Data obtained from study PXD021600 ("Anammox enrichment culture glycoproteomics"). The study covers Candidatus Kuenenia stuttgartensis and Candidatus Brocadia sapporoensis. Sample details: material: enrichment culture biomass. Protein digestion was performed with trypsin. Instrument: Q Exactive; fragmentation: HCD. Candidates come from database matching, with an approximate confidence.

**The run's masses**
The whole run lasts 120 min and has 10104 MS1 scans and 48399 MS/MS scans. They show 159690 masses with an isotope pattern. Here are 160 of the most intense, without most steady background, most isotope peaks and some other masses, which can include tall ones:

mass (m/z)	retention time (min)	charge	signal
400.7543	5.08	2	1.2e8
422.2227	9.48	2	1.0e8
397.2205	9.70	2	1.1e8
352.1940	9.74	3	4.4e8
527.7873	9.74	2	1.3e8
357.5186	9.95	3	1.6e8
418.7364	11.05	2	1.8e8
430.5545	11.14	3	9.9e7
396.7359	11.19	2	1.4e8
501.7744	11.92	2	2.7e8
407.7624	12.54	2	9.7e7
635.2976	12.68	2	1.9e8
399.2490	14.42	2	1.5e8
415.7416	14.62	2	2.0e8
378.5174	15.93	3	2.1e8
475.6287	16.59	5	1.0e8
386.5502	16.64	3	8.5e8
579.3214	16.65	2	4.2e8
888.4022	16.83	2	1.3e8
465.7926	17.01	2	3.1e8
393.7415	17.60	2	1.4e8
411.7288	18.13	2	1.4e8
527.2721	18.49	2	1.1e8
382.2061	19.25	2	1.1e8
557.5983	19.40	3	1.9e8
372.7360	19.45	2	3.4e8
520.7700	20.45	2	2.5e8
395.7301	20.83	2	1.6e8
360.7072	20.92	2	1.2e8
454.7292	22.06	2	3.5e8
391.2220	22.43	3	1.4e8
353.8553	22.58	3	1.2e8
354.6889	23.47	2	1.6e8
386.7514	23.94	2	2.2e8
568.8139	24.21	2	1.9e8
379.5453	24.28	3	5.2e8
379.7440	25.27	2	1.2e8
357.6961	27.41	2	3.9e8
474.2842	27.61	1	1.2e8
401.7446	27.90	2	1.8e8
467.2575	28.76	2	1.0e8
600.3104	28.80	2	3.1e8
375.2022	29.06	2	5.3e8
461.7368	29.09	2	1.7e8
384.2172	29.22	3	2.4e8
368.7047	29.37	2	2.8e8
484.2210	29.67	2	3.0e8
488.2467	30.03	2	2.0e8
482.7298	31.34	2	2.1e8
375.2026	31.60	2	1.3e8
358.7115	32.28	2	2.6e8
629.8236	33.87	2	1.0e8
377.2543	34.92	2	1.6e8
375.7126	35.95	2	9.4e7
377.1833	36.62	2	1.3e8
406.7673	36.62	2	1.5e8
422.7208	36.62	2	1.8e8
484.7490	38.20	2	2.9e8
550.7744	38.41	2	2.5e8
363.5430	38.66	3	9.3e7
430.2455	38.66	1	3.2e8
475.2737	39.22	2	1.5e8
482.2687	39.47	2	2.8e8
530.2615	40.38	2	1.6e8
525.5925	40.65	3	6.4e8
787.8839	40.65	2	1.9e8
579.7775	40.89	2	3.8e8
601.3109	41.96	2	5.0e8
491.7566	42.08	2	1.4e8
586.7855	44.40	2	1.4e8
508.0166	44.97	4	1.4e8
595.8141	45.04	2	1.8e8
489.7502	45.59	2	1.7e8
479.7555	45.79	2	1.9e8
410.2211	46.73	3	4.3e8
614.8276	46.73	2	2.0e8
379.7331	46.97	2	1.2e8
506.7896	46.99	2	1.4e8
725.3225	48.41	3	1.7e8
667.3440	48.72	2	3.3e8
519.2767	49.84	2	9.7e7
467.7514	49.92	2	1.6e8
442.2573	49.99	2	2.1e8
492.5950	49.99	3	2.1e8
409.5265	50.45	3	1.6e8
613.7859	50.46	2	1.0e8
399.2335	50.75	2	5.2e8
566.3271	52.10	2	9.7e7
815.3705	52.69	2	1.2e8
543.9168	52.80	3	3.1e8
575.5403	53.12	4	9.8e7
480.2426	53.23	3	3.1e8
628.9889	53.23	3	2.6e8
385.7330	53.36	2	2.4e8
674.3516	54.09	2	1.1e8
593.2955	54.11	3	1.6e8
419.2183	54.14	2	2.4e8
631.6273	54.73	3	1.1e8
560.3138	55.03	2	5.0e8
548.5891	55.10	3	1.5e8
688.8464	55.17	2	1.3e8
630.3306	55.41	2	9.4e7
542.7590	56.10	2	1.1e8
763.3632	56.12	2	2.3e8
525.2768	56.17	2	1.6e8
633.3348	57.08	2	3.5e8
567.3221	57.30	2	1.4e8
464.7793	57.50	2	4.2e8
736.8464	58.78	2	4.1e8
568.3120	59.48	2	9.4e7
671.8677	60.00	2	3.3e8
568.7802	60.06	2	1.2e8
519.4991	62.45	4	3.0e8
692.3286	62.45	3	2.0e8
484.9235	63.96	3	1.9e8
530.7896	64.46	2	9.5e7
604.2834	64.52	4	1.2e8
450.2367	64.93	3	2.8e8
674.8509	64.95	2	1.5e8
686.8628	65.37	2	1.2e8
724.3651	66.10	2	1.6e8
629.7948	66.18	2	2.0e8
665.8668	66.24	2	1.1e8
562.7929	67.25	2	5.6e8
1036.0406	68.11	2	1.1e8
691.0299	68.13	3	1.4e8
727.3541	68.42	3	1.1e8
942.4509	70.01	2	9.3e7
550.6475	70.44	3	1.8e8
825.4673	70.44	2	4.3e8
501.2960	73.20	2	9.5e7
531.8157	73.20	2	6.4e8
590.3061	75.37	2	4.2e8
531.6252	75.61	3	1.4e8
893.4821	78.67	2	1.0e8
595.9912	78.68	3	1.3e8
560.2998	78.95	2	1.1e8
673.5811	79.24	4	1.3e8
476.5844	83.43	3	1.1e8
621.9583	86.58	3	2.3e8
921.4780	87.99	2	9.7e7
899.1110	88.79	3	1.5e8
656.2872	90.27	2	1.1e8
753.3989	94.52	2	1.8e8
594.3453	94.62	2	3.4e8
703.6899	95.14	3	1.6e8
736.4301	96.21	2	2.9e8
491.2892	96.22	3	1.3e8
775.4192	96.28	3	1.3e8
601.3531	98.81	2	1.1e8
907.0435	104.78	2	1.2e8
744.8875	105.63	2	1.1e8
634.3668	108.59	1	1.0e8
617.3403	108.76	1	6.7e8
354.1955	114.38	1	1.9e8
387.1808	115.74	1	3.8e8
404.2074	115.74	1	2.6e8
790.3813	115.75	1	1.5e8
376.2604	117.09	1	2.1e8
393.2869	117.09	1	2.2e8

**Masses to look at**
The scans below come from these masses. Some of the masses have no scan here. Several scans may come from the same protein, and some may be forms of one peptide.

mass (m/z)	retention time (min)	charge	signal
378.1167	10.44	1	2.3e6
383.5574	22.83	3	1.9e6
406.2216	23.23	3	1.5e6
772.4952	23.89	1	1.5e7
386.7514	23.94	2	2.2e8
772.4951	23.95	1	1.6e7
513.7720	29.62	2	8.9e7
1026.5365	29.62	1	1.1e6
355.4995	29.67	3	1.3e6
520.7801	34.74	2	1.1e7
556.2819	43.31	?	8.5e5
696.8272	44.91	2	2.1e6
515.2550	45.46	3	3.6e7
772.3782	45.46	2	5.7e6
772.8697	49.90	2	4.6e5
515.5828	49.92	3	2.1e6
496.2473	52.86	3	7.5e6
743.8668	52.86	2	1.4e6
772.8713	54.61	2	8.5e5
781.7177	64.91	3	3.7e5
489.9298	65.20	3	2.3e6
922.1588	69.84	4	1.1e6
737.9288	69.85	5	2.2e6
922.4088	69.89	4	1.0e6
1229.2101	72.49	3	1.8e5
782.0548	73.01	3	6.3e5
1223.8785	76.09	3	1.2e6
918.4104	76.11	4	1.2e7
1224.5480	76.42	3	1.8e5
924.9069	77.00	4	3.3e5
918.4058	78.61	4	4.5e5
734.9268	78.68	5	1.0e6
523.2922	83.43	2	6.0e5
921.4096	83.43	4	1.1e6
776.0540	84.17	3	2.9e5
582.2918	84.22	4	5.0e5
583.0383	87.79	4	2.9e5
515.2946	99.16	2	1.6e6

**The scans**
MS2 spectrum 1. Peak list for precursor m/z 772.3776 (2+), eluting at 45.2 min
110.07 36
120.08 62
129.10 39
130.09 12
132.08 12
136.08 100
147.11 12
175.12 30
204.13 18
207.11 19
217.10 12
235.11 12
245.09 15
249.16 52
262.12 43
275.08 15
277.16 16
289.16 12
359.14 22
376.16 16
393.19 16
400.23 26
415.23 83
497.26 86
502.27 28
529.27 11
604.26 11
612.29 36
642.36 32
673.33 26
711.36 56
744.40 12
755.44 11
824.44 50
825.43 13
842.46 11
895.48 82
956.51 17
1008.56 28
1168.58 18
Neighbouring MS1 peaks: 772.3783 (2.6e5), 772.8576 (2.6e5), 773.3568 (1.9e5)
Matches:
  FNNC[+57.0215]LAIVDAHNR, probability 0.99
Explained peaks:
110.07,immonium H
120.08,immonium F
175.12,y1
245.09,b2-NH3
262.12,b2
275.08,int NC[+57.0215]
289.16,y2
359.14,b3-NH3
376.16,b3
497.26,y4
612.29,y5
711.36,y6
824.44,y7
895.48,y8
1008.56,y9
1168.58,y10

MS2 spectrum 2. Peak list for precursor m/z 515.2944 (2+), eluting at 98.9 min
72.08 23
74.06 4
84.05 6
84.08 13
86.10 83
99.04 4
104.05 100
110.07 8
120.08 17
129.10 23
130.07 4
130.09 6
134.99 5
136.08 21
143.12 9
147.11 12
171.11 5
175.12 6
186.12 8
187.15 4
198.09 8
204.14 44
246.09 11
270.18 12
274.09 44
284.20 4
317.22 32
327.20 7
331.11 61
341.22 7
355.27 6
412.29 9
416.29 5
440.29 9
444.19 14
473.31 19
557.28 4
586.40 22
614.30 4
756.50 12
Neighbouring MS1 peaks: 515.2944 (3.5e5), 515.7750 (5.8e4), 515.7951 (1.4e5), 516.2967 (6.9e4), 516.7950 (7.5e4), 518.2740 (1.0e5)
Matches:
  [+27.9949]-GGMGLLGVIGK, probability 0.90
Explained peaks:
72.08,immonium V
84.08,immonium K-NH3
86.10,immonium L/I
104.05,immonium M
129.10,y1-H2O
130.09,y1-NH3
143.12,int GL-CO
147.11,y1
171.11,int GL
186.12,y2-H2O
204.14,y2
246.09,a3
270.18,int LGV
274.09,b3
284.20,int GLL
317.22,y3
327.20,int GVIG
331.11,b4
341.22,int GLLG
416.29,y4
444.19,b5
473.31,y5
557.28,b6
586.40,y6
614.30,b7
756.50,y8

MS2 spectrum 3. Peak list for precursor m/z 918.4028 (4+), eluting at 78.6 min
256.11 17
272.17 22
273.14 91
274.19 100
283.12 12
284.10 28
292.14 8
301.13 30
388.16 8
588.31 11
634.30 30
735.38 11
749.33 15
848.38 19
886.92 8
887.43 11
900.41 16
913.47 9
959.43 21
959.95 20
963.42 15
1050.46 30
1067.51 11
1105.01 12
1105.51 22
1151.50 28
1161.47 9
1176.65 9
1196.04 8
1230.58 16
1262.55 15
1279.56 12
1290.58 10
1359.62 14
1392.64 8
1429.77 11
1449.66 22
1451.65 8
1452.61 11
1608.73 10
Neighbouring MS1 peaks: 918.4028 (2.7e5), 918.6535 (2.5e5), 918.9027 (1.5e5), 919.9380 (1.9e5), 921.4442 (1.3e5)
Matches:
  NWSN[+0.9840]YTWHGDQAPGHPFSHGLQTSDVDMNDVR as its M+1 isotope, probability 0.75
  NWSNYTWHGDQAPGHPFSHGLQTSDVDMNDVR as its M+2 isotope, probability 0.10
  NWSNYTWHGDQ[+0.9840]APGHPFSHGLQTSDVDMNDVR as its M+1 isotope, probability 0.05
Either deamidation, or the instrument picked a heavier isotope.
Explained peaks for the leading candidate:
273.14,a2
274.19,y2
283.12,b2-H2O
284.10,b2-NH3
292.14,int PGH
301.13,b2
388.16,b3
634.30,y5
749.33,y6
848.38,y7
959.43,y17++
963.42,y8
1050.46,y9
1105.01,y20++
1105.51,y20++ isotope
1151.50,y10
1196.04,b21++
1262.55,y11-NH3
1279.56,y11
1290.58,y24++
1392.64,y12
1449.66,y13
1452.61,b26-NH3++

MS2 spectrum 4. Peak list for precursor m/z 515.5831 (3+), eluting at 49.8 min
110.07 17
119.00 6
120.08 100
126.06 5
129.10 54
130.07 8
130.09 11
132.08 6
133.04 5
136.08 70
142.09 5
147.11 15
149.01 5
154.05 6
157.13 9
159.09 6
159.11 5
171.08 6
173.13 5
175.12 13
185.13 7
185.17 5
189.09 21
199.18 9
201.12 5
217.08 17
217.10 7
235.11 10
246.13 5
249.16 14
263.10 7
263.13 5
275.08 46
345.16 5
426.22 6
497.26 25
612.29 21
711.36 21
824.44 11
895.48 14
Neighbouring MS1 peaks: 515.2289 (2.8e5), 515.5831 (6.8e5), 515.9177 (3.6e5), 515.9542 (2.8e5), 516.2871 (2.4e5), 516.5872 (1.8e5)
Compared with scan 1, this peptide measures about 0.99 Da heavier. The peaks in common include scan 1's y1, y4, y5, y6, y7 and y8. Moved by the same mass: scan 1's b2 to 263.10.
Matches:
  FN[+0.9840]NC[+57.0215]LAIVDAHNR, probability 0.90
  FNN[+0.9840]C[+57.0215]LAIVDAHNR, probability 0.05
Too few site-determining ions to place the modification firmly.
Explained peaks for the leading candidate:
110.07,immonium H
120.08,immonium F
133.04,immonium C(cam)
175.12,y1
235.11,a2
263.10,b2
345.16,int C[+57.0215]LA
426.22,y3
497.26,y4
612.29,y5
711.36,y6
824.44,y7
895.48,y8

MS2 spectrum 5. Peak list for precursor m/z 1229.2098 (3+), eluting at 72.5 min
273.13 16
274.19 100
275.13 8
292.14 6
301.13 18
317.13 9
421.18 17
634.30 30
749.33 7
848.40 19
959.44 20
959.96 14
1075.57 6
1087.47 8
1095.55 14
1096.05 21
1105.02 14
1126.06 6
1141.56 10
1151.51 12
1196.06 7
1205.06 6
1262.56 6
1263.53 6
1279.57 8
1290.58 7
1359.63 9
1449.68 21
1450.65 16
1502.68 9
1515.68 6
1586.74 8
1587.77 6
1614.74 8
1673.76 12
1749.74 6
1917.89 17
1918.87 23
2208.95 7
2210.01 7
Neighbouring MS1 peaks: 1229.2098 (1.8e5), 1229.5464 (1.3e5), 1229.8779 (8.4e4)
Matches:
  NW[+15.9949]SNYTWHGDQAPGHPFSHGLQTSDVDMNDVR as its M+1 isotope, probability 0.30
  NWSNYTW[+15.9949]HGDQAPGHPFSHGLQTSDVDMNDVR as its M+1 isotope, probability 0.05
Too few site-determining ions to place the modification firmly.
Explained peaks for the leading candidate:
274.19,y2
292.14,int PGH
317.13,b2
634.30,y5
749.33,y6
848.40,y7
959.44,y17++
1105.02,y20++
1151.51,y10
1196.06,y22-NH3++
1262.56,y11-NH3
1279.57,y11
1290.58,y24++
1449.68,y13
1502.68,y27++
1586.74,y14
1673.76,y15
1749.74,b15-H2O
1917.89,y17

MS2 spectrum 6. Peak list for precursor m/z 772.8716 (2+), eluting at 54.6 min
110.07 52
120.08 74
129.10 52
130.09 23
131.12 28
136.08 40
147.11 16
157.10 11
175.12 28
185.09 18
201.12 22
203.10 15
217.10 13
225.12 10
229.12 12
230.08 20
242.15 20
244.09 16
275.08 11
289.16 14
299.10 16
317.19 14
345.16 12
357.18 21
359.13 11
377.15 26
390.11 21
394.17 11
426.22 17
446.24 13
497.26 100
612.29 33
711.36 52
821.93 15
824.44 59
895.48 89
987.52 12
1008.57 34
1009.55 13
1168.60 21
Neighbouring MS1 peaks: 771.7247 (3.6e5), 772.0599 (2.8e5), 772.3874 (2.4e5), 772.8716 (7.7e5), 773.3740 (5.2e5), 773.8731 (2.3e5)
Same neutral mass as scan 4, in a different charge state, but 5 min later. Shared peaks include scan 4's y1, y3, y4, y5, y6, y7 and y8.
Matches:
  FN[+0.9840]NC[+57.0215]LAIVDAHNR, probability 0.50
  FNN[+0.9840]C[+57.0215]LAIVDAHNR, probability 0.45
Too few site-determining ions to place the modification firmly.
Explained peaks for the leading candidate:
110.07,immonium H
120.08,immonium F
175.12,y1
230.08,int N[+0.9840]N
275.08,int NC[+57.0215]
289.16,y2
345.16,int C[+57.0215]LA
359.13,b3-H2O
377.15,b3
390.11,int N[+0.9840]NC[+57.0215]
426.22,y3
497.26,y4
612.29,y5
711.36,y6
824.44,y7
895.48,y8
1008.57,y9
1168.60,y10

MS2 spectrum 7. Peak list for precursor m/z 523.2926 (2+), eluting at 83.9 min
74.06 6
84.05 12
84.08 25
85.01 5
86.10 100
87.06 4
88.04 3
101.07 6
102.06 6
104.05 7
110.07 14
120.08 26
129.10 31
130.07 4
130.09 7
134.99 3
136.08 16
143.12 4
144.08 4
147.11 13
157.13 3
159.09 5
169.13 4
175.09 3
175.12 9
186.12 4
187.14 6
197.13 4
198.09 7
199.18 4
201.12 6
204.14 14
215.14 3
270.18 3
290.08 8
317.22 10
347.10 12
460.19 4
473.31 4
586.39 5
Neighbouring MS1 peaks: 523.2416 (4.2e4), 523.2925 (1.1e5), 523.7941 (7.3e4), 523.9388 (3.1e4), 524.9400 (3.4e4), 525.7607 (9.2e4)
Against scan 2, this peptide measures about 16.00 Da heavier. Shared peaks include scan 2's y1, y2, y3, y5 and y6. Moved by the same mass: that scan's b3 to 290.08, b4 to 347.10, b5 to 460.19.
Matches:
  [+27.9949]-GGM[+15.9949]GLLGVIGK, probability 0.90
Explained peaks:
84.08,immonium K-NH3
86.10,immonium L/I
104.05,immonium M
129.10,y1-H2O
130.09,y1-NH3
147.11,y1
186.12,y2-H2O
204.14,y2
270.18,int LGV
290.08,b3
317.22,y3
347.10,b4
460.19,b5
473.31,y5
586.39,y6

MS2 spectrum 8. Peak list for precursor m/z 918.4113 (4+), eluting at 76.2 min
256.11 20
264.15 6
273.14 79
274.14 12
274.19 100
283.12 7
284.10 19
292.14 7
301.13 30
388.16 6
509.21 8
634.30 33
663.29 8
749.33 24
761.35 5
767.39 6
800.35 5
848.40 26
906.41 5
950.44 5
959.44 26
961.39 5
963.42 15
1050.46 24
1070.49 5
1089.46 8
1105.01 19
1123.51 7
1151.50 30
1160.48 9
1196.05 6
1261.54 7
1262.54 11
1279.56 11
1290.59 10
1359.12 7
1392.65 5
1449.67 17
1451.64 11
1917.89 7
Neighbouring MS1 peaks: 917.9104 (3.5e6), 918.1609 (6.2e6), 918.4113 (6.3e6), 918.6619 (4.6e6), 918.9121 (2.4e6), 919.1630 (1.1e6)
Matches:
  NWSNYTWHGDQAPGHPFSHGLQTSDVDMNDVR as its M+2 isotope, probability 0.98
Explained peaks:
273.14,a2
274.19,y2
283.12,b2-H2O
284.10,b2-NH3
292.14,int PGH
301.13,b2
388.16,b3
634.30,y5
749.33,y6
848.40,y7
906.41,y25+++
950.44,y17-H2O++
959.44,y17++
963.42,y8
1050.46,y9
1089.46,b8
1105.01,y20++
1123.51,y30+++
1151.50,y10
1196.05,y22-NH3++
1261.54,y11-H2O
1262.54,y11-NH3
1279.56,y11
1290.59,y24++
1359.12,y25++
1392.65,y12
1449.67,y13
1451.64,b26-H2O++
1917.89,y17

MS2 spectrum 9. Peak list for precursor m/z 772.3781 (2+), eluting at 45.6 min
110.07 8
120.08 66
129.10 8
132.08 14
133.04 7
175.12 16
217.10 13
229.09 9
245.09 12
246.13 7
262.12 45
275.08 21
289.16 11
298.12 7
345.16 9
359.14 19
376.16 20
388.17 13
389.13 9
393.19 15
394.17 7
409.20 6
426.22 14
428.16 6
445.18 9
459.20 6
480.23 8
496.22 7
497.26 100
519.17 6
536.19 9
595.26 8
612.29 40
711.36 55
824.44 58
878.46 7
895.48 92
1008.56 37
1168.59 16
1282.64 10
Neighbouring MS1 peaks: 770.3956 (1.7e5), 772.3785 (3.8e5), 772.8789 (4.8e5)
The same precursor as scan 1 and at about the same time. The peaks in common include that scan's y2, y4, y5, y6, y7, y8, y9 and y10.
Matches:
  FNNC[+57.0215]LAIVDAHNR, probability 0.99
Explained peaks:
110.07,immonium H
120.08,immonium F
133.04,immonium C(cam)
175.12,y1
229.09,int NN
245.09,b2-NH3
262.12,b2
275.08,int NC[+57.0215]
289.16,y2
345.16,int C[+57.0215]LA
359.14,b3-NH3
376.16,b3
388.17,int NC[+57.0215]L
389.13,int NNC[+57.0215]
409.20,y3-NH3
426.22,y3
459.20,int NC[+57.0215]LA
480.23,y4-NH3
497.26,y4
519.17,b4-NH3
536.19,b4
595.26,y5-NH3
612.29,y5
711.36,y6
824.44,y7
878.46,y8-NH3
895.48,y8
1008.56,y9
1168.59,y10
1282.64,y11

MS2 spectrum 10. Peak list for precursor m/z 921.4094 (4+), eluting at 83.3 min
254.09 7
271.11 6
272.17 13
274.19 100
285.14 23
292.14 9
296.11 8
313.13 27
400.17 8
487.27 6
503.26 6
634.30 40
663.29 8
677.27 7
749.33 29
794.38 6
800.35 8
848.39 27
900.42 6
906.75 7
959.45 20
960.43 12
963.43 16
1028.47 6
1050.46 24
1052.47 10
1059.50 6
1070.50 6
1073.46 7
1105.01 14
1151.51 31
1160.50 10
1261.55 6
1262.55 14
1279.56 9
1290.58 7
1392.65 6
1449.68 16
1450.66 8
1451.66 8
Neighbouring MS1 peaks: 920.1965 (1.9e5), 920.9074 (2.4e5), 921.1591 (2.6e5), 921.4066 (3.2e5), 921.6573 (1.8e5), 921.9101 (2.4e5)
Matches: none found

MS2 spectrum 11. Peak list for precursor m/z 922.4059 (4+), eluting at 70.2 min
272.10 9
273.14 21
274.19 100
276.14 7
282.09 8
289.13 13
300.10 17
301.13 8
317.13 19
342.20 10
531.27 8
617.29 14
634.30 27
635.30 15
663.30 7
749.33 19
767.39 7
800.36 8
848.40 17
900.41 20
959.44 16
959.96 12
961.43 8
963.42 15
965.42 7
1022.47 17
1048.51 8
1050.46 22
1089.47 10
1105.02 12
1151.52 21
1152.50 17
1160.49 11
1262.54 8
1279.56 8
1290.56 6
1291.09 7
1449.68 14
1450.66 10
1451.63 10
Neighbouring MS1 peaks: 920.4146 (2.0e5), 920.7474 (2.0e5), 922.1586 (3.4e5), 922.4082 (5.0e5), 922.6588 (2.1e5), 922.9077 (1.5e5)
Matches: no confident match

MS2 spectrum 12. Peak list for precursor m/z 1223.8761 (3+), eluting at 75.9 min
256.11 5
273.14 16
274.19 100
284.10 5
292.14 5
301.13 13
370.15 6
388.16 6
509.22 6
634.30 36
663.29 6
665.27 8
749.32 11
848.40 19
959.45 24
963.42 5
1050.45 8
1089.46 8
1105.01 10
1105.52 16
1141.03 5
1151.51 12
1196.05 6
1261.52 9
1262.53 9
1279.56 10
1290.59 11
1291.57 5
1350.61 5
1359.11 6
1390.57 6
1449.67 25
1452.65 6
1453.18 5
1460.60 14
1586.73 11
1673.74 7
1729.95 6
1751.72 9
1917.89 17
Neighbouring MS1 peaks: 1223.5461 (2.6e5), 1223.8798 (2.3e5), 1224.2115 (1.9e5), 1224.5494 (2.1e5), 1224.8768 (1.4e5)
Matches:
  NWSNYTWHGDQAPGHPFSHGLQTSDVDMNDVR as its M+1 isotope, probability 0.99
Explained peaks:
273.14,a2
274.19,y2
284.10,b2-NH3
292.14,int PGH
301.13,b2
370.15,b3-H2O
388.16,b3
634.30,y5
665.27,b5
749.32,y6
848.40,y7
959.45,y17++
963.42,y8
1050.45,y9
1089.46,b8
1105.01,y20++
1105.52,y20++ isotope
1151.51,y10
1196.05,y22-NH3++
1261.52,b10
1262.53,y11-NH3
1279.56,y11
1290.59,y24++
1350.61,y25-NH3++
1359.11,y25++
1449.67,y13
1460.60,b12
1586.73,y14
1673.74,y15
1751.72,b15
1917.89,y17

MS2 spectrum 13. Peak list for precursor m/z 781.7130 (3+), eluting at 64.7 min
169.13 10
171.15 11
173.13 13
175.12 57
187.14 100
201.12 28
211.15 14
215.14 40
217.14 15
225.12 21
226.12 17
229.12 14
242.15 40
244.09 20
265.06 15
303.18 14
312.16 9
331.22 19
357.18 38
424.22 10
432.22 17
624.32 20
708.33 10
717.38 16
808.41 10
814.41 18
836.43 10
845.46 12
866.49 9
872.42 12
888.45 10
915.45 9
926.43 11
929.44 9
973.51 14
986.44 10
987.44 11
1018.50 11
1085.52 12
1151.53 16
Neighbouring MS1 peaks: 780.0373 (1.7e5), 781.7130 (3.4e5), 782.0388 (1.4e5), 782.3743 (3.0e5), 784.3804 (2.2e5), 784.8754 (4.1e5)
Matches: unassigned

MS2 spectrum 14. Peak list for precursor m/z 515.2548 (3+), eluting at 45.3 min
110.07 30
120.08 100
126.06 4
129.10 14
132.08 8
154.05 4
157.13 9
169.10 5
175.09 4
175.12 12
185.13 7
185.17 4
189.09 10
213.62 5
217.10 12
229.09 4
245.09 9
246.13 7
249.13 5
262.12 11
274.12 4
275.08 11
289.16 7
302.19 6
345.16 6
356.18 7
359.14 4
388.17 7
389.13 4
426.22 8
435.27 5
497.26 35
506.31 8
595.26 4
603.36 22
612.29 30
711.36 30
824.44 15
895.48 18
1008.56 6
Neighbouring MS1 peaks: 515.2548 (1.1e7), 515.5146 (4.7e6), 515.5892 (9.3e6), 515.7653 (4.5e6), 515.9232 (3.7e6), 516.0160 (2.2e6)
The same neutral mass as scan 9, in a different charge state and at about the same time. Recurring here: scan 9's y2, y3, y4, y5, y6, y7, y8 and y9.
Matches:
  FNNC[+57.0215]LAIVDAHNR, probability 0.99
Explained peaks:
110.07,immonium H
120.08,immonium F
157.13,int LA-CO
175.12,y1
185.13,int LA
213.62,y3++
229.09,int NN
245.09,b2-NH3
246.13,int C[+57.0215]L-CO
249.13,y4++
262.12,b2
274.12,int C[+57.0215]L
275.08,int NC[+57.0215]
289.16,y2
345.16,int C[+57.0215]LA
356.18,y6++
359.14,b3-NH3
388.17,int NC[+57.0215]L
389.13,int NNC[+57.0215]
426.22,y3
497.26,y4
595.26,y5-NH3
612.29,y5
711.36,y6
824.44,y7
895.48,y8
1008.56,y9

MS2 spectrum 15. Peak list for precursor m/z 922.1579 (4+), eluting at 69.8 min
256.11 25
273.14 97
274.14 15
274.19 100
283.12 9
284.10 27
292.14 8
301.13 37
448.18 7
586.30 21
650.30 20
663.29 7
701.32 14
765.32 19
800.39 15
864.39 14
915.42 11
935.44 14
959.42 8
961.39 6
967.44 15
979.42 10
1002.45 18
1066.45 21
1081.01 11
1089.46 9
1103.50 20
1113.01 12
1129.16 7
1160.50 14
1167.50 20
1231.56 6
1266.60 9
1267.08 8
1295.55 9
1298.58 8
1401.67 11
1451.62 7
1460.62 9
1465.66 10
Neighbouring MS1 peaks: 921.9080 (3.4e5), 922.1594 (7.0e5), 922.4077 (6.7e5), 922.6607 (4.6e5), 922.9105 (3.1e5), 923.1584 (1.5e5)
Matches:
  NWSNYTWHGDQAPGHPFSHGLQTSDVDM[+15.9949]NDVR as its M+1 isotope, probability 0.90
Explained peaks:
273.14,a2
274.19,y2
283.12,b2-H2O
284.10,b2-NH3
292.14,int PGH
301.13,b2
586.30,y5-CH4SO
650.30,y5
701.32,y6-CH4SO
765.32,y6
800.39,y7-CH4SO
864.39,y7
915.42,y8-CH4SO
935.44,y17-CH4SO++
967.44,y17++
979.42,y8
1002.45,y9-CH4SO
1066.45,y9
1081.01,y20-CH4SO++
1089.46,b8
1103.50,y10-CH4SO
1113.01,y20++
1167.50,y10
1231.56,y11-CH4SO
1295.55,y11
1298.58,y24++
1401.67,y13-CH4SO
1460.62,b12
1465.66,y13

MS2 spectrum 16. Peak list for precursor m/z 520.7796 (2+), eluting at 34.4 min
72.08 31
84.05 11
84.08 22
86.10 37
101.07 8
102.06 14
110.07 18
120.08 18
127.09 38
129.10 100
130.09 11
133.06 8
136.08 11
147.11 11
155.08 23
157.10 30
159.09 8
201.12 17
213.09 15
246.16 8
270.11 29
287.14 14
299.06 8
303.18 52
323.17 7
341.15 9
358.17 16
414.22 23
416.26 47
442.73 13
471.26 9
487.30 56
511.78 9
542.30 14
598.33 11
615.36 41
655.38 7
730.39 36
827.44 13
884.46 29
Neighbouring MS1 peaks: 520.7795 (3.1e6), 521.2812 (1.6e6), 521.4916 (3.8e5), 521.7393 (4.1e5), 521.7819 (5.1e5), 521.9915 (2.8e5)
Matches:
  GVGPDQALGGR[+14.0157], probability 0.90
Explained peaks:
72.08,immonium V
84.05,immonium Q-NH3
86.10,immonium L/I
101.07,immonium Q
127.09,int GP-CO
129.10,a2
155.08,int GP
157.10,b2
213.09,int PD
246.16,y2
270.11,int GPD
303.18,y3
341.15,int PDQ
414.22,y8++
416.26,y4
442.73,y9++
487.30,y5
598.33,y6-NH3
615.36,y6
730.39,y7
827.44,y8
884.46,y9

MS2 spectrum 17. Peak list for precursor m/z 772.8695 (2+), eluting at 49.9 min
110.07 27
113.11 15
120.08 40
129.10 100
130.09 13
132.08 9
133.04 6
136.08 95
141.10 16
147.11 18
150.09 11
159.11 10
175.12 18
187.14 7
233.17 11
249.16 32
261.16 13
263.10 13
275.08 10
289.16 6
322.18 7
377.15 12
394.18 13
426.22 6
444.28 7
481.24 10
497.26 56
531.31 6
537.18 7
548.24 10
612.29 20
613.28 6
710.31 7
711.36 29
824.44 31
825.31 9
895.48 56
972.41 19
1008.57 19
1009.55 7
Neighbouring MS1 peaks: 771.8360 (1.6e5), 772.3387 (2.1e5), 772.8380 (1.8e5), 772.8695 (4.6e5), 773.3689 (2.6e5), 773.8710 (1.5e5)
Same neutral mass as scan 4, in a different charge state and at about the same time. The peaks in common include scan 4's b2, y1, y3, y4, y5, y6, y7 and y8.
Matches:
  FN[+0.9840]NC[+57.0215]LAIVDAHNR, probability 0.95
Explained peaks:
110.07,immonium H
120.08,immonium F
133.04,immonium C(cam)
175.12,y1
263.10,b2
275.08,int NC[+57.0215]
289.16,y2
377.15,b3
426.22,y3
497.26,y4
537.18,b4
612.29,y5
711.36,y6
824.44,y7
895.48,y8
1008.57,y9

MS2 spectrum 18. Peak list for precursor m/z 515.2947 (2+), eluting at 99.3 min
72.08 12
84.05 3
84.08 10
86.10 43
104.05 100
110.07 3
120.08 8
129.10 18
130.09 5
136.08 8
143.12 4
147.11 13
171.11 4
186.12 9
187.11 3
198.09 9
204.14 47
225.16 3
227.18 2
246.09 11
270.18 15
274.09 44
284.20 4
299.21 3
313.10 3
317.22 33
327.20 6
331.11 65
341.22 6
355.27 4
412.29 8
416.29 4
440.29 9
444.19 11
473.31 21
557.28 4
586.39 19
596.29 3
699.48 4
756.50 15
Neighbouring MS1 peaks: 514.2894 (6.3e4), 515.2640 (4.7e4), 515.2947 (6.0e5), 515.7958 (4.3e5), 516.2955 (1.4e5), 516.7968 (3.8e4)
Same precursor as scan 2 and at about the same time. Recurring here: that scan's b6, y1, y2, y3, y4, y5, y6 and y8.
Matches:
  [+27.9949]-GGMGLLGVIGK, probability 0.90
Explained peaks:
72.08,immonium V
84.08,immonium K-NH3
86.10,immonium L/I
104.05,immonium M
129.10,y1-H2O
130.09,y1-NH3
143.12,int GL-CO
147.11,y1
171.11,int GL
186.12,y2-H2O
187.11,y2-NH3
204.14,y2
227.18,int LL
246.09,a3
270.18,int LGV
274.09,b3
284.20,int GLL
299.21,y3-H2O
313.10,b4-H2O
317.22,y3
327.20,int GVIG
331.11,b4
341.22,int GLLG
416.29,y4
444.19,b5
473.31,y5
557.28,b6
586.39,y6
596.29,b7-H2O
699.48,y7
756.50,y8

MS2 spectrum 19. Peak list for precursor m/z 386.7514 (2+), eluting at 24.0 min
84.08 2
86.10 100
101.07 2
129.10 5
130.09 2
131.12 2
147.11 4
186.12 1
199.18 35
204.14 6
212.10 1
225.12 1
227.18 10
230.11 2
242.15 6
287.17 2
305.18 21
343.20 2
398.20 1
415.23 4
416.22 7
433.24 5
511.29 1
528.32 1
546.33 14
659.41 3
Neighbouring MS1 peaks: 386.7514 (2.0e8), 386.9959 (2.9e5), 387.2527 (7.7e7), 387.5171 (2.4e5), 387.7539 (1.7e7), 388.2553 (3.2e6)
Matches:
  LLIQTGK, probability 0.99
Explained peaks:
84.08,immonium K-NH3
86.10,immonium L/I
101.07,immonium Q
129.10,y1-H2O
130.09,y1-NH3
147.11,y1
186.12,y2-H2O
199.18,a2
204.14,y2
212.10,int QT-H2O
227.18,b2
230.11,int QT
242.15,int IQ
287.17,y3-H2O
305.18,y3
343.20,int IQT
415.23,y4-H2O
416.22,y4-NH3
433.24,y4
528.32,y5-H2O
546.33,y5
659.41,y6

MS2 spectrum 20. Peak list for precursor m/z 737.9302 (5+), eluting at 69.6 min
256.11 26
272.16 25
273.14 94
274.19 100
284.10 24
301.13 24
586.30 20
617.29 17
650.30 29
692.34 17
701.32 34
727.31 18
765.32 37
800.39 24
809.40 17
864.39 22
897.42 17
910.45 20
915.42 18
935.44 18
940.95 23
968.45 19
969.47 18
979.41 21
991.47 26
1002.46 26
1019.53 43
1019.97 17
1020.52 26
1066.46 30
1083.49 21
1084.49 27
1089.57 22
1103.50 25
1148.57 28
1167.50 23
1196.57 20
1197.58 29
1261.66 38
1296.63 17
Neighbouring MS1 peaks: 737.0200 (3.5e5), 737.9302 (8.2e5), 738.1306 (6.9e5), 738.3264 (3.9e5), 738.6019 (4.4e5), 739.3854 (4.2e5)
Matches:
  NWSNYTWHGDQAPGHPFSHGLQTSDVDM[+15.9949]NDVR as its M+1 isotope, probability 0.85
Explained peaks:
273.14,a2
274.19,y2
284.10,b2-NH3
301.13,b2
586.30,y5-CH4SO
650.30,y5
701.32,y6-CH4SO
765.32,y6
800.39,y7-CH4SO
864.39,y7
915.42,y8-CH4SO
979.41,y8
1002.46,y9-CH4SO
1066.46,y9
1103.50,y10-CH4SO
1167.50,y10

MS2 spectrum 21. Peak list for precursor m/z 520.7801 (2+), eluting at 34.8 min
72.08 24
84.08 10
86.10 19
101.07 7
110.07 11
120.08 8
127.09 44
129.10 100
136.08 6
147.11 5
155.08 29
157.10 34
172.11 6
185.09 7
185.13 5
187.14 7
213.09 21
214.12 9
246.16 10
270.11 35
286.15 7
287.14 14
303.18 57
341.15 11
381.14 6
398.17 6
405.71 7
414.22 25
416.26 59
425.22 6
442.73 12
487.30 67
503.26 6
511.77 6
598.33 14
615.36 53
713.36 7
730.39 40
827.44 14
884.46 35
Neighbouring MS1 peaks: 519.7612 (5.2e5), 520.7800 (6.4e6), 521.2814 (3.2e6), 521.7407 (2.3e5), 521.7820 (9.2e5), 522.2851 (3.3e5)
The same precursor as scan 16 and at about the same time. Recurring here: that scan's y4, y5, y6, y7, y8, y8++, y9 and y9++.
Matches:
  GVGPDQALGGR[+14.0157], probability 0.90
Explained peaks:
72.08,immonium V
86.10,immonium L/I
101.07,immonium Q
127.09,int GP-CO
129.10,a2
155.08,int GP
157.10,b2
172.11,y1-NH3
185.09,int PD-CO
185.13,int AL
213.09,int PD
214.12,b3
246.16,y2
270.11,int GPD
286.15,y3-NH3
303.18,y3
341.15,int PDQ
398.17,int GPDQ
405.71,y8-NH3++
414.22,y8++
416.26,y4
442.73,y9++
487.30,y5
511.77,precursor-H2O++
598.33,y6-NH3
615.36,y6
713.36,y7-NH3
730.39,y7
827.44,y8
884.46,y9

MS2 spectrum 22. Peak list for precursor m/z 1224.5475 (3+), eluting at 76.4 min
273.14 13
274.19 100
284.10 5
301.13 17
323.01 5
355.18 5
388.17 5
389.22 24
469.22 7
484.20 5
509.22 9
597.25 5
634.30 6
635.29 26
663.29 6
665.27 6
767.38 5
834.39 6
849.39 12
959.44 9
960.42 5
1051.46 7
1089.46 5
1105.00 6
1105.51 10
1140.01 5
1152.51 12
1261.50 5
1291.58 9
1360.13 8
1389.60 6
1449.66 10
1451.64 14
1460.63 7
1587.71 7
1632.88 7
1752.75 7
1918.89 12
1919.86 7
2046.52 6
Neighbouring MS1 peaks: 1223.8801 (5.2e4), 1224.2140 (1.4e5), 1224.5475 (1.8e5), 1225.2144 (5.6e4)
Matches:
  NWSNYTWHGDQAPGHPFSHGLQTSDVDMNDVR as its M+3 isotope, probability 0.55
  NWSNYTWHGDQAPGHPFSHGLQTSDVDMN[+0.9840]DVR as its M+2 isotope, probability 0.30
Either deamidation, or the instrument picked a heavier isotope.
Explained peaks for the leading candidate:
273.14,a2
274.19,y2
284.10,b2-NH3
301.13,b2
388.17,b3
389.22,y3
469.22,int HPFS
484.20,b4-H2O
634.30,y5
665.27,b5
959.44,y17++
1089.46,b8
1105.00,y20++
1105.51,y20++ isotope
1261.50,b10
1449.66,y13
1451.64,b26-H2O++
1460.63,b26++

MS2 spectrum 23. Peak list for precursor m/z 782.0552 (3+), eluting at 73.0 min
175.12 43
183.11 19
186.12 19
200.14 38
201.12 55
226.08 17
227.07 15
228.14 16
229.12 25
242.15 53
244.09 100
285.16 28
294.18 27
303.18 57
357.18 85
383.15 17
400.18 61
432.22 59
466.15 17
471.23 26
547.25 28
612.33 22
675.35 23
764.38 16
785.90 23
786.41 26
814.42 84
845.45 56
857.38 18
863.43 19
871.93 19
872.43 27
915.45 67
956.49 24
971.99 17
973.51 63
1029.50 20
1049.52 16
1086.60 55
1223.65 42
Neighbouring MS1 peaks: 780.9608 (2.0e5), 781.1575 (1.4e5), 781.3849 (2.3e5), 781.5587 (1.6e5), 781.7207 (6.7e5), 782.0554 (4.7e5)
Matches:
  NLIENKM[+15.9949]PEAHWVTEVMER as its M+2 isotope, probability 0.50
Explained peaks:
175.12,y1
200.14,a2
228.14,b2
432.22,y7++
863.43,y7
956.49,b8
1049.52,y8

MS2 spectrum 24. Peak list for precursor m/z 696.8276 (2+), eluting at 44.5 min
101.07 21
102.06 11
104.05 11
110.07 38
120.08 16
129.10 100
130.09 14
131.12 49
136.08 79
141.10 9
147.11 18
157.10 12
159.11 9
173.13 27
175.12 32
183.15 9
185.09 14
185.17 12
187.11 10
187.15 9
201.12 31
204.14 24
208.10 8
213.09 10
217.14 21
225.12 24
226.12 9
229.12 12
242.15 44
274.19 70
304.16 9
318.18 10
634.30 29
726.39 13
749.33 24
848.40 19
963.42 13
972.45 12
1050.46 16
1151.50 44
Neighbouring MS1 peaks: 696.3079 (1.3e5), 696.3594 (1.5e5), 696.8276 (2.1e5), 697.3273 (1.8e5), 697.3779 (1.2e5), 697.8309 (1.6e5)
Matches:
  LQTSDVDMNDVR, probability 0.99
Explained peaks:
101.07,immonium Q
104.05,immonium M
175.12,y1
225.12,b2-NH3
242.15,b2
274.19,y2
634.30,y5
749.33,y6
848.40,y7
963.42,y8
1050.46,y9
1151.50,y10

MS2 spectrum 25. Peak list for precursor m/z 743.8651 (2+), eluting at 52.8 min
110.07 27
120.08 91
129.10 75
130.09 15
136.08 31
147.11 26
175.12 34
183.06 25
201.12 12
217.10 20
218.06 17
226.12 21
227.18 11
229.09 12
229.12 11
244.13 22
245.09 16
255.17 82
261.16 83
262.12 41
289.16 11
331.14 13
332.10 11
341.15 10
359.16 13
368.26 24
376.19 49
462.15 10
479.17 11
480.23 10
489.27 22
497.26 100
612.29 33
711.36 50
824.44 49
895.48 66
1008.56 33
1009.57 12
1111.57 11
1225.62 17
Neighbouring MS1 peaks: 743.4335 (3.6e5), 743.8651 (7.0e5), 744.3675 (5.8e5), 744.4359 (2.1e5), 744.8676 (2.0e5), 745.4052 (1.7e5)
Against scan 1, this peptide measures about 57.03 Da lighter. Shared peaks include that scan's y1, y2, y4, y5, y6, y7, y8 and y9. Shifted by that mass: that scan's y10 to 1111.57.
Matches:
  FNNCLAIVDAHNR, probability 0.99
Explained peaks:
110.07,immonium H
120.08,immonium F
175.12,y1
218.06,int NC
229.09,int NN
245.09,b2-NH3
262.12,b2
289.16,y2
331.14,int NCL
332.10,int NNC
462.15,b4-NH3
479.17,b4
480.23,y4-NH3
497.26,y4
612.29,y5
711.36,y6
824.44,y7
895.48,y8
1008.56,y9
1111.57,y10
1225.62,y11

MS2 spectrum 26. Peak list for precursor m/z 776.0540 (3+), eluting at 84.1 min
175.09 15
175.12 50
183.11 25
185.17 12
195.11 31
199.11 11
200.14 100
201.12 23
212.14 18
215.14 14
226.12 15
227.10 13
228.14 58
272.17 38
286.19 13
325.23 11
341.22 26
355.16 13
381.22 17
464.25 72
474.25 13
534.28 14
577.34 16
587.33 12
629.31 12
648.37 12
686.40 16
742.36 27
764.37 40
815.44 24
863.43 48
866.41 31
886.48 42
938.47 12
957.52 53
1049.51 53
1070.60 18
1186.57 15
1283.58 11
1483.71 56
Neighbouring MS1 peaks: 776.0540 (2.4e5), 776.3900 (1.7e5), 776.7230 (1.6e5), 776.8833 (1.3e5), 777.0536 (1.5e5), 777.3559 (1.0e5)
Matches:
  NLIENKMPEAHWVTEVMER, probability 0.99
Explained peaks:
175.12,y1
183.11,int VT-H2O
199.11,int PE-CO
200.14,a2
201.12,int VT
227.10,int PE
228.14,b2
341.22,b3
534.28,y4
629.31,y10++
742.36,y12++
764.37,y6
863.43,y7
1049.51,y8
1186.57,y9
1483.71,y12

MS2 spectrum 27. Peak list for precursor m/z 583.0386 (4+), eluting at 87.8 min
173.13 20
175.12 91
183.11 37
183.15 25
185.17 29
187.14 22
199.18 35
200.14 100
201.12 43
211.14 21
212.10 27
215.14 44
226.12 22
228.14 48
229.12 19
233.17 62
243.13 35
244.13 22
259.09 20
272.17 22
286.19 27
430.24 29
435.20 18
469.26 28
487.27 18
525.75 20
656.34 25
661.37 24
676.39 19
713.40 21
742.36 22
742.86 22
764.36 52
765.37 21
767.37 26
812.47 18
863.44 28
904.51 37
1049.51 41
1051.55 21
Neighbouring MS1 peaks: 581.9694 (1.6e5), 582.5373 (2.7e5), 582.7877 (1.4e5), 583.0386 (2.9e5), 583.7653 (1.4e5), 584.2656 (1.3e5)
Matches:
  NLIEN[+0.9840]KMPEAHWVTEVMER as its M+2 isotope, probability 0.60
  N[+0.9840]LIENKMPEAHWVTEVMER as its M+2 isotope, probability 0.30
Explained peaks for the leading candidate:
175.12,y1
200.14,a2
228.14,b2
435.20,y3
742.36,y12++
742.86,y12++ isotope
764.36,y6
863.44,y7
1049.51,y8

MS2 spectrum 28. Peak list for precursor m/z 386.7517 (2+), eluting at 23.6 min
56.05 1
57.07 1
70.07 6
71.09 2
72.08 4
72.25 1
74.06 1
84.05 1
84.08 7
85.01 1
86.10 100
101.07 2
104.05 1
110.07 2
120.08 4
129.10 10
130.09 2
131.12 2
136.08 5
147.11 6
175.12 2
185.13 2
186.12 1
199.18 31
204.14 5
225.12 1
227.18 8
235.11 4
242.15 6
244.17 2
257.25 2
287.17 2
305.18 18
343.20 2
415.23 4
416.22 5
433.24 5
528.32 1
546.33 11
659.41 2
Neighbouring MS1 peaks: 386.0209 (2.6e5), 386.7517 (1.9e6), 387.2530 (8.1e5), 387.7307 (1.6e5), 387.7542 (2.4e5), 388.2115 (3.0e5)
The same precursor as scan 19 and at about the same time. Shared peaks include that scan's b2, y1, y2, y3, y4, y5 and y6.
Matches:
  LLIQTGK, probability 0.99
Explained peaks:
74.06,immonium T
84.05,immonium Q-NH3
84.08,immonium K-NH3
86.10,immonium L/I
101.07,immonium Q
129.10,y1-H2O
130.09,y1-NH3
147.11,y1
186.12,y2-H2O
199.18,a2
204.14,y2
227.18,b2
242.15,int IQ
287.17,y3-H2O
305.18,y3
343.20,int IQT
415.23,y4-H2O
416.22,y4-NH3
433.24,y4
528.32,y5-H2O
546.33,y5
659.41,y6

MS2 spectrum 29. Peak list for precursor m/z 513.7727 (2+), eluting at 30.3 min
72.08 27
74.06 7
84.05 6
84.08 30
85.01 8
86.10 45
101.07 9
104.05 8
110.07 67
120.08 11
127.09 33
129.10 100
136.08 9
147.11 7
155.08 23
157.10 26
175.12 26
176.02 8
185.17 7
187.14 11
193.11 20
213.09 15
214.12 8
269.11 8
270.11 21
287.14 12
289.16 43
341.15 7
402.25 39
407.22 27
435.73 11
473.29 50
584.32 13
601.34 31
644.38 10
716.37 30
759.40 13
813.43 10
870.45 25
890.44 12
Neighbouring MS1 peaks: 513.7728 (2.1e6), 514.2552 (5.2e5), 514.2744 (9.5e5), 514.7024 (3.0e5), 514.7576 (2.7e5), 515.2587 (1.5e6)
Compared with scan 16, the neutral mass is about 14.01 Da lighter. Shared peaks include that scan's b2. Shifted by that mass: that scan's y3 to 289.16, y4 to 402.25, y5 to 473.29, y6 to 601.34, y7 to 716.37.
Matches:
  GVGPDQALGGR, probability 0.99
Explained peaks:
72.08,immonium V
84.05,immonium Q-NH3
86.10,immonium L/I
101.07,immonium Q
127.09,int GP-CO
129.10,a2
155.08,int GP
157.10,b2
175.12,y1
213.09,int PD
214.12,b3
270.11,int GPD
289.16,y3
341.15,int PDQ
402.25,y4
407.22,y8++
435.73,y9++
473.29,y5
584.32,y6-NH3
601.34,y6
716.37,y7
813.43,y8
870.45,y9

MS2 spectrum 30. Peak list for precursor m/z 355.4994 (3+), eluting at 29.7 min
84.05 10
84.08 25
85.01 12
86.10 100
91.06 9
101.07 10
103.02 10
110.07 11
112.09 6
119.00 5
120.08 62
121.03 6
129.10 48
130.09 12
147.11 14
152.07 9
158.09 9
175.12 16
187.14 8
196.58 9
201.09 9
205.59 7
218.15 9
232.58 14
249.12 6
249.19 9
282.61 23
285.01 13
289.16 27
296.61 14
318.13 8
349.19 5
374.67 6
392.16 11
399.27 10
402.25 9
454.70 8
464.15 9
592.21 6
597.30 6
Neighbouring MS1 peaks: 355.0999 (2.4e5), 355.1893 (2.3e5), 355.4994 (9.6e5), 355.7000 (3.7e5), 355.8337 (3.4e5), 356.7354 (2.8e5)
Relative to scan 29, this peptide measures about 37.95 Da heavier. Shared peaks include that scan's y1, y3 and y4. Shifted by that mass, divided by the ion's charge: that scan's y9++ to 454.70.
Matches:
  GVGPDQALGGR plus a calcium ion in place of two protons (+37.947 Da), site not determined, probability 0.90
Explained peaks:
84.05,immonium Q-NH3
86.10,immonium L/I
101.07,immonium Q
112.09,immonium R-NH3
129.10,a2
158.09,y1-NH3
175.12,y1
289.16,y3
402.25,y4
454.70,y9++
464.15,b5
592.21,b6

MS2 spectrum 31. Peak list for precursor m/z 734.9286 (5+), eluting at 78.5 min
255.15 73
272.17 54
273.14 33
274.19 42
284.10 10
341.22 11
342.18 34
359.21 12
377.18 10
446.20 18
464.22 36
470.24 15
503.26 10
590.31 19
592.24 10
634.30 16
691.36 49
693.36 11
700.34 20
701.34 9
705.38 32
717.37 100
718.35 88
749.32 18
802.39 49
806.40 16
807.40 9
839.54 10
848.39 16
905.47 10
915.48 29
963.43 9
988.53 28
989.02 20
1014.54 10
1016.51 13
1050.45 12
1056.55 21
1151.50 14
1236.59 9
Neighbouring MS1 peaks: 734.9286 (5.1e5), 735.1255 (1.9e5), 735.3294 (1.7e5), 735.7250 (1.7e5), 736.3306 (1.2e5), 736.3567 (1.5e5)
Matches:
  NWSNYTWHGDQAPGHPFSHGLQTSDVDMNDVR as its M+2 isotope, probability 0.45
  NWSN[+0.9840]YTWHGDQAPGHPFSHGLQTSDVDMNDVR as its M+1 isotope, probability 0.20
  N[+0.9840]WSNYTWHGDQAPGHPFSHGLQTSDVDMNDVR as its M+1 isotope, probability 0.10
  NWSNYTWHGDQ[+0.9840]APGHPFSHGLQTSDVDMNDVR as its M+1 isotope, probability 0.05
Either deamidation, or the instrument picked a heavier isotope.
Explained peaks for the leading candidate:
273.14,a2
274.19,y2
284.10,b2-NH3
503.26,y4
634.30,y5
749.32,y6
848.39,y7
963.43,y8
1050.45,y9
1151.50,y10

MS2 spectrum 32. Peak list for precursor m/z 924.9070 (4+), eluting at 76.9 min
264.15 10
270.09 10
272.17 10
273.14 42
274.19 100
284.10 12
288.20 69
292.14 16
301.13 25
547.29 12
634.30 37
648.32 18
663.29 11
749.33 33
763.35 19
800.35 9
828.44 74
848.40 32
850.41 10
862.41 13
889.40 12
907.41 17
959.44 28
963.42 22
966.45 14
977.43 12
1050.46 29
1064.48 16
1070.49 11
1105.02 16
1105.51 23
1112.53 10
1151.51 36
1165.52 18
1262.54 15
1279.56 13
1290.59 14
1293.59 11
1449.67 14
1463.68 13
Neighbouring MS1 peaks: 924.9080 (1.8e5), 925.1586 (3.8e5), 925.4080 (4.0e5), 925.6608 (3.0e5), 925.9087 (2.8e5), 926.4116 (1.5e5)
Matches:
  NWS[+27.9949]NYTWHGDQAPGHPFSHGLQTSDVDMNDVR, probability 0.25
  NWSNYT[+27.9949]WHGDQAPGHPFSHGLQTSDVDMNDVR, probability 0.10
Too few site-determining ions to place the modification firmly.
Explained peaks for the leading candidate:
273.14,a2
274.19,y2
284.10,b2-NH3
292.14,int PGH
301.13,b2
634.30,y5
749.33,y6
848.40,y7
959.44,y17++
963.42,y8
1050.46,y9
1105.02,y20++
1151.51,y10
1262.54,y11-NH3
1279.56,y11
1290.59,y24++
1449.67,y13

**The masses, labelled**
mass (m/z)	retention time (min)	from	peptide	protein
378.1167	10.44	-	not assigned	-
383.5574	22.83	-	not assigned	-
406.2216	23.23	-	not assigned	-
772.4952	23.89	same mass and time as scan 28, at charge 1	LLIQTGK	narG
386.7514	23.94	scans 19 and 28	LLIQTGK	narG
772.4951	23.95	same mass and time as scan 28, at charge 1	LLIQTGK	narG
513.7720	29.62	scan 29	GVGPDQALGGR	narG
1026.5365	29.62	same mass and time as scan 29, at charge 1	GVGPDQALGGR	narG
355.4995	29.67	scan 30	GVGPDQALGGR, carrying a calcium ion in place of two protons (+37.947 Da) at an undetermined site	narG
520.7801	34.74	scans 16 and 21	GVGPDQALGGR[+14.0157]	narG
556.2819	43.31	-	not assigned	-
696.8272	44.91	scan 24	LQTSDVDMNDVR	narG
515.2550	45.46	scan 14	FNNC[+57.0215]LAIVDAHNR	narG
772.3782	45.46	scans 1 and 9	FNNC[+57.0215]LAIVDAHNR	narG
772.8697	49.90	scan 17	FN[+0.9840]NC[+57.0215]LAIVDAHNR	narG
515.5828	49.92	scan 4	FN[+0.9840]NC[+57.0215]LAIVDAHNR (site uncertain)	narG
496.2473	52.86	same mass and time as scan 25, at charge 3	FNNCLAIVDAHNR	narG
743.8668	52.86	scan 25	FNNCLAIVDAHNR	narG
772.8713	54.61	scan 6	FN[+0.9840]NC[+57.0215]LAIVDAHNR (site uncertain)	narG
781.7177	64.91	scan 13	not assigned	-
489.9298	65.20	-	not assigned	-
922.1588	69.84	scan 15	NWSNYTWHGDQAPGHPFSHGLQTSDVDM[+15.9949]NDVR as its M+1 isotope	narG
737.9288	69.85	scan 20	NWSNYTWHGDQAPGHPFSHGLQTSDVDM[+15.9949]NDVR as its M+1 isotope	narG
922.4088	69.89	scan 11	not assigned	-
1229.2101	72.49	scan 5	NW[+15.9949]SNYTWHGDQAPGHPFSHGLQTSDVDMNDVR as its M+1 isotope (only a guess)	narG, if the peptide is right
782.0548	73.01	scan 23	NLIENKM[+15.9949]PEAHWVTEVMER as its M+2 isotope (uncertain)	narG, if the peptide is right
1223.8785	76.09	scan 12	NWSNYTWHGDQAPGHPFSHGLQTSDVDMNDVR as its M+1 isotope	narG
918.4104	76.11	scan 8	NWSNYTWHGDQAPGHPFSHGLQTSDVDMNDVR as its M+2 isotope	narG
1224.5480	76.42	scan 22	NWSNYTWHGDQAPGHPFSHGLQTSDVDMNDVR as its M+3 isotope (uncertain)	narG
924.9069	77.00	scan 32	NWS[+27.9949]NYTWHGDQAPGHPFSHGLQTSDVDMNDVR (only a guess)	narG, if the peptide is right
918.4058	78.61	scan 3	NWSN[+0.9840]YTWHGDQAPGHPFSHGLQTSDVDMNDVR as its M+1 isotope (uncertain)	narG
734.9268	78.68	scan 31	NWSNYTWHGDQAPGHPFSHGLQTSDVDMNDVR as its M+2 isotope (uncertain)	narG
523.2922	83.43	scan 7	[+27.9949]-GGM[+15.9949]GLLGVIGK	narG
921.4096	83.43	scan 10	not assigned	-
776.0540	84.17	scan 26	NLIENKMPEAHWVTEVMER	narG
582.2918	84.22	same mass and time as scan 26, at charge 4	NLIENKMPEAHWVTEVMER	narG
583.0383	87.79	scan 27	NLIEN[+0.9840]KMPEAHWVTEVMER as its M+2 isotope (uncertain)	narG
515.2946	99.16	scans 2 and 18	[+27.9949]-GGMGLLGVIGK	narG

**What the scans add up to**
- Scans 1, 2, 3, 4, 6, 7, 8, 9, 12, 14, 15, 16, 17, 18, 19, 20, 21, 22, 24, 25, 26, 27, 28, 29, 30 and 31: 7 peptides of Nitrite oxidoreductase subunit A (narG, Q1PZD8, Kuenenia stuttgartiensis). These scans cover residues 226-236, 242-297 and 301-326 of its 1148 residues. Scans 5, 23 and 32 may belong here too.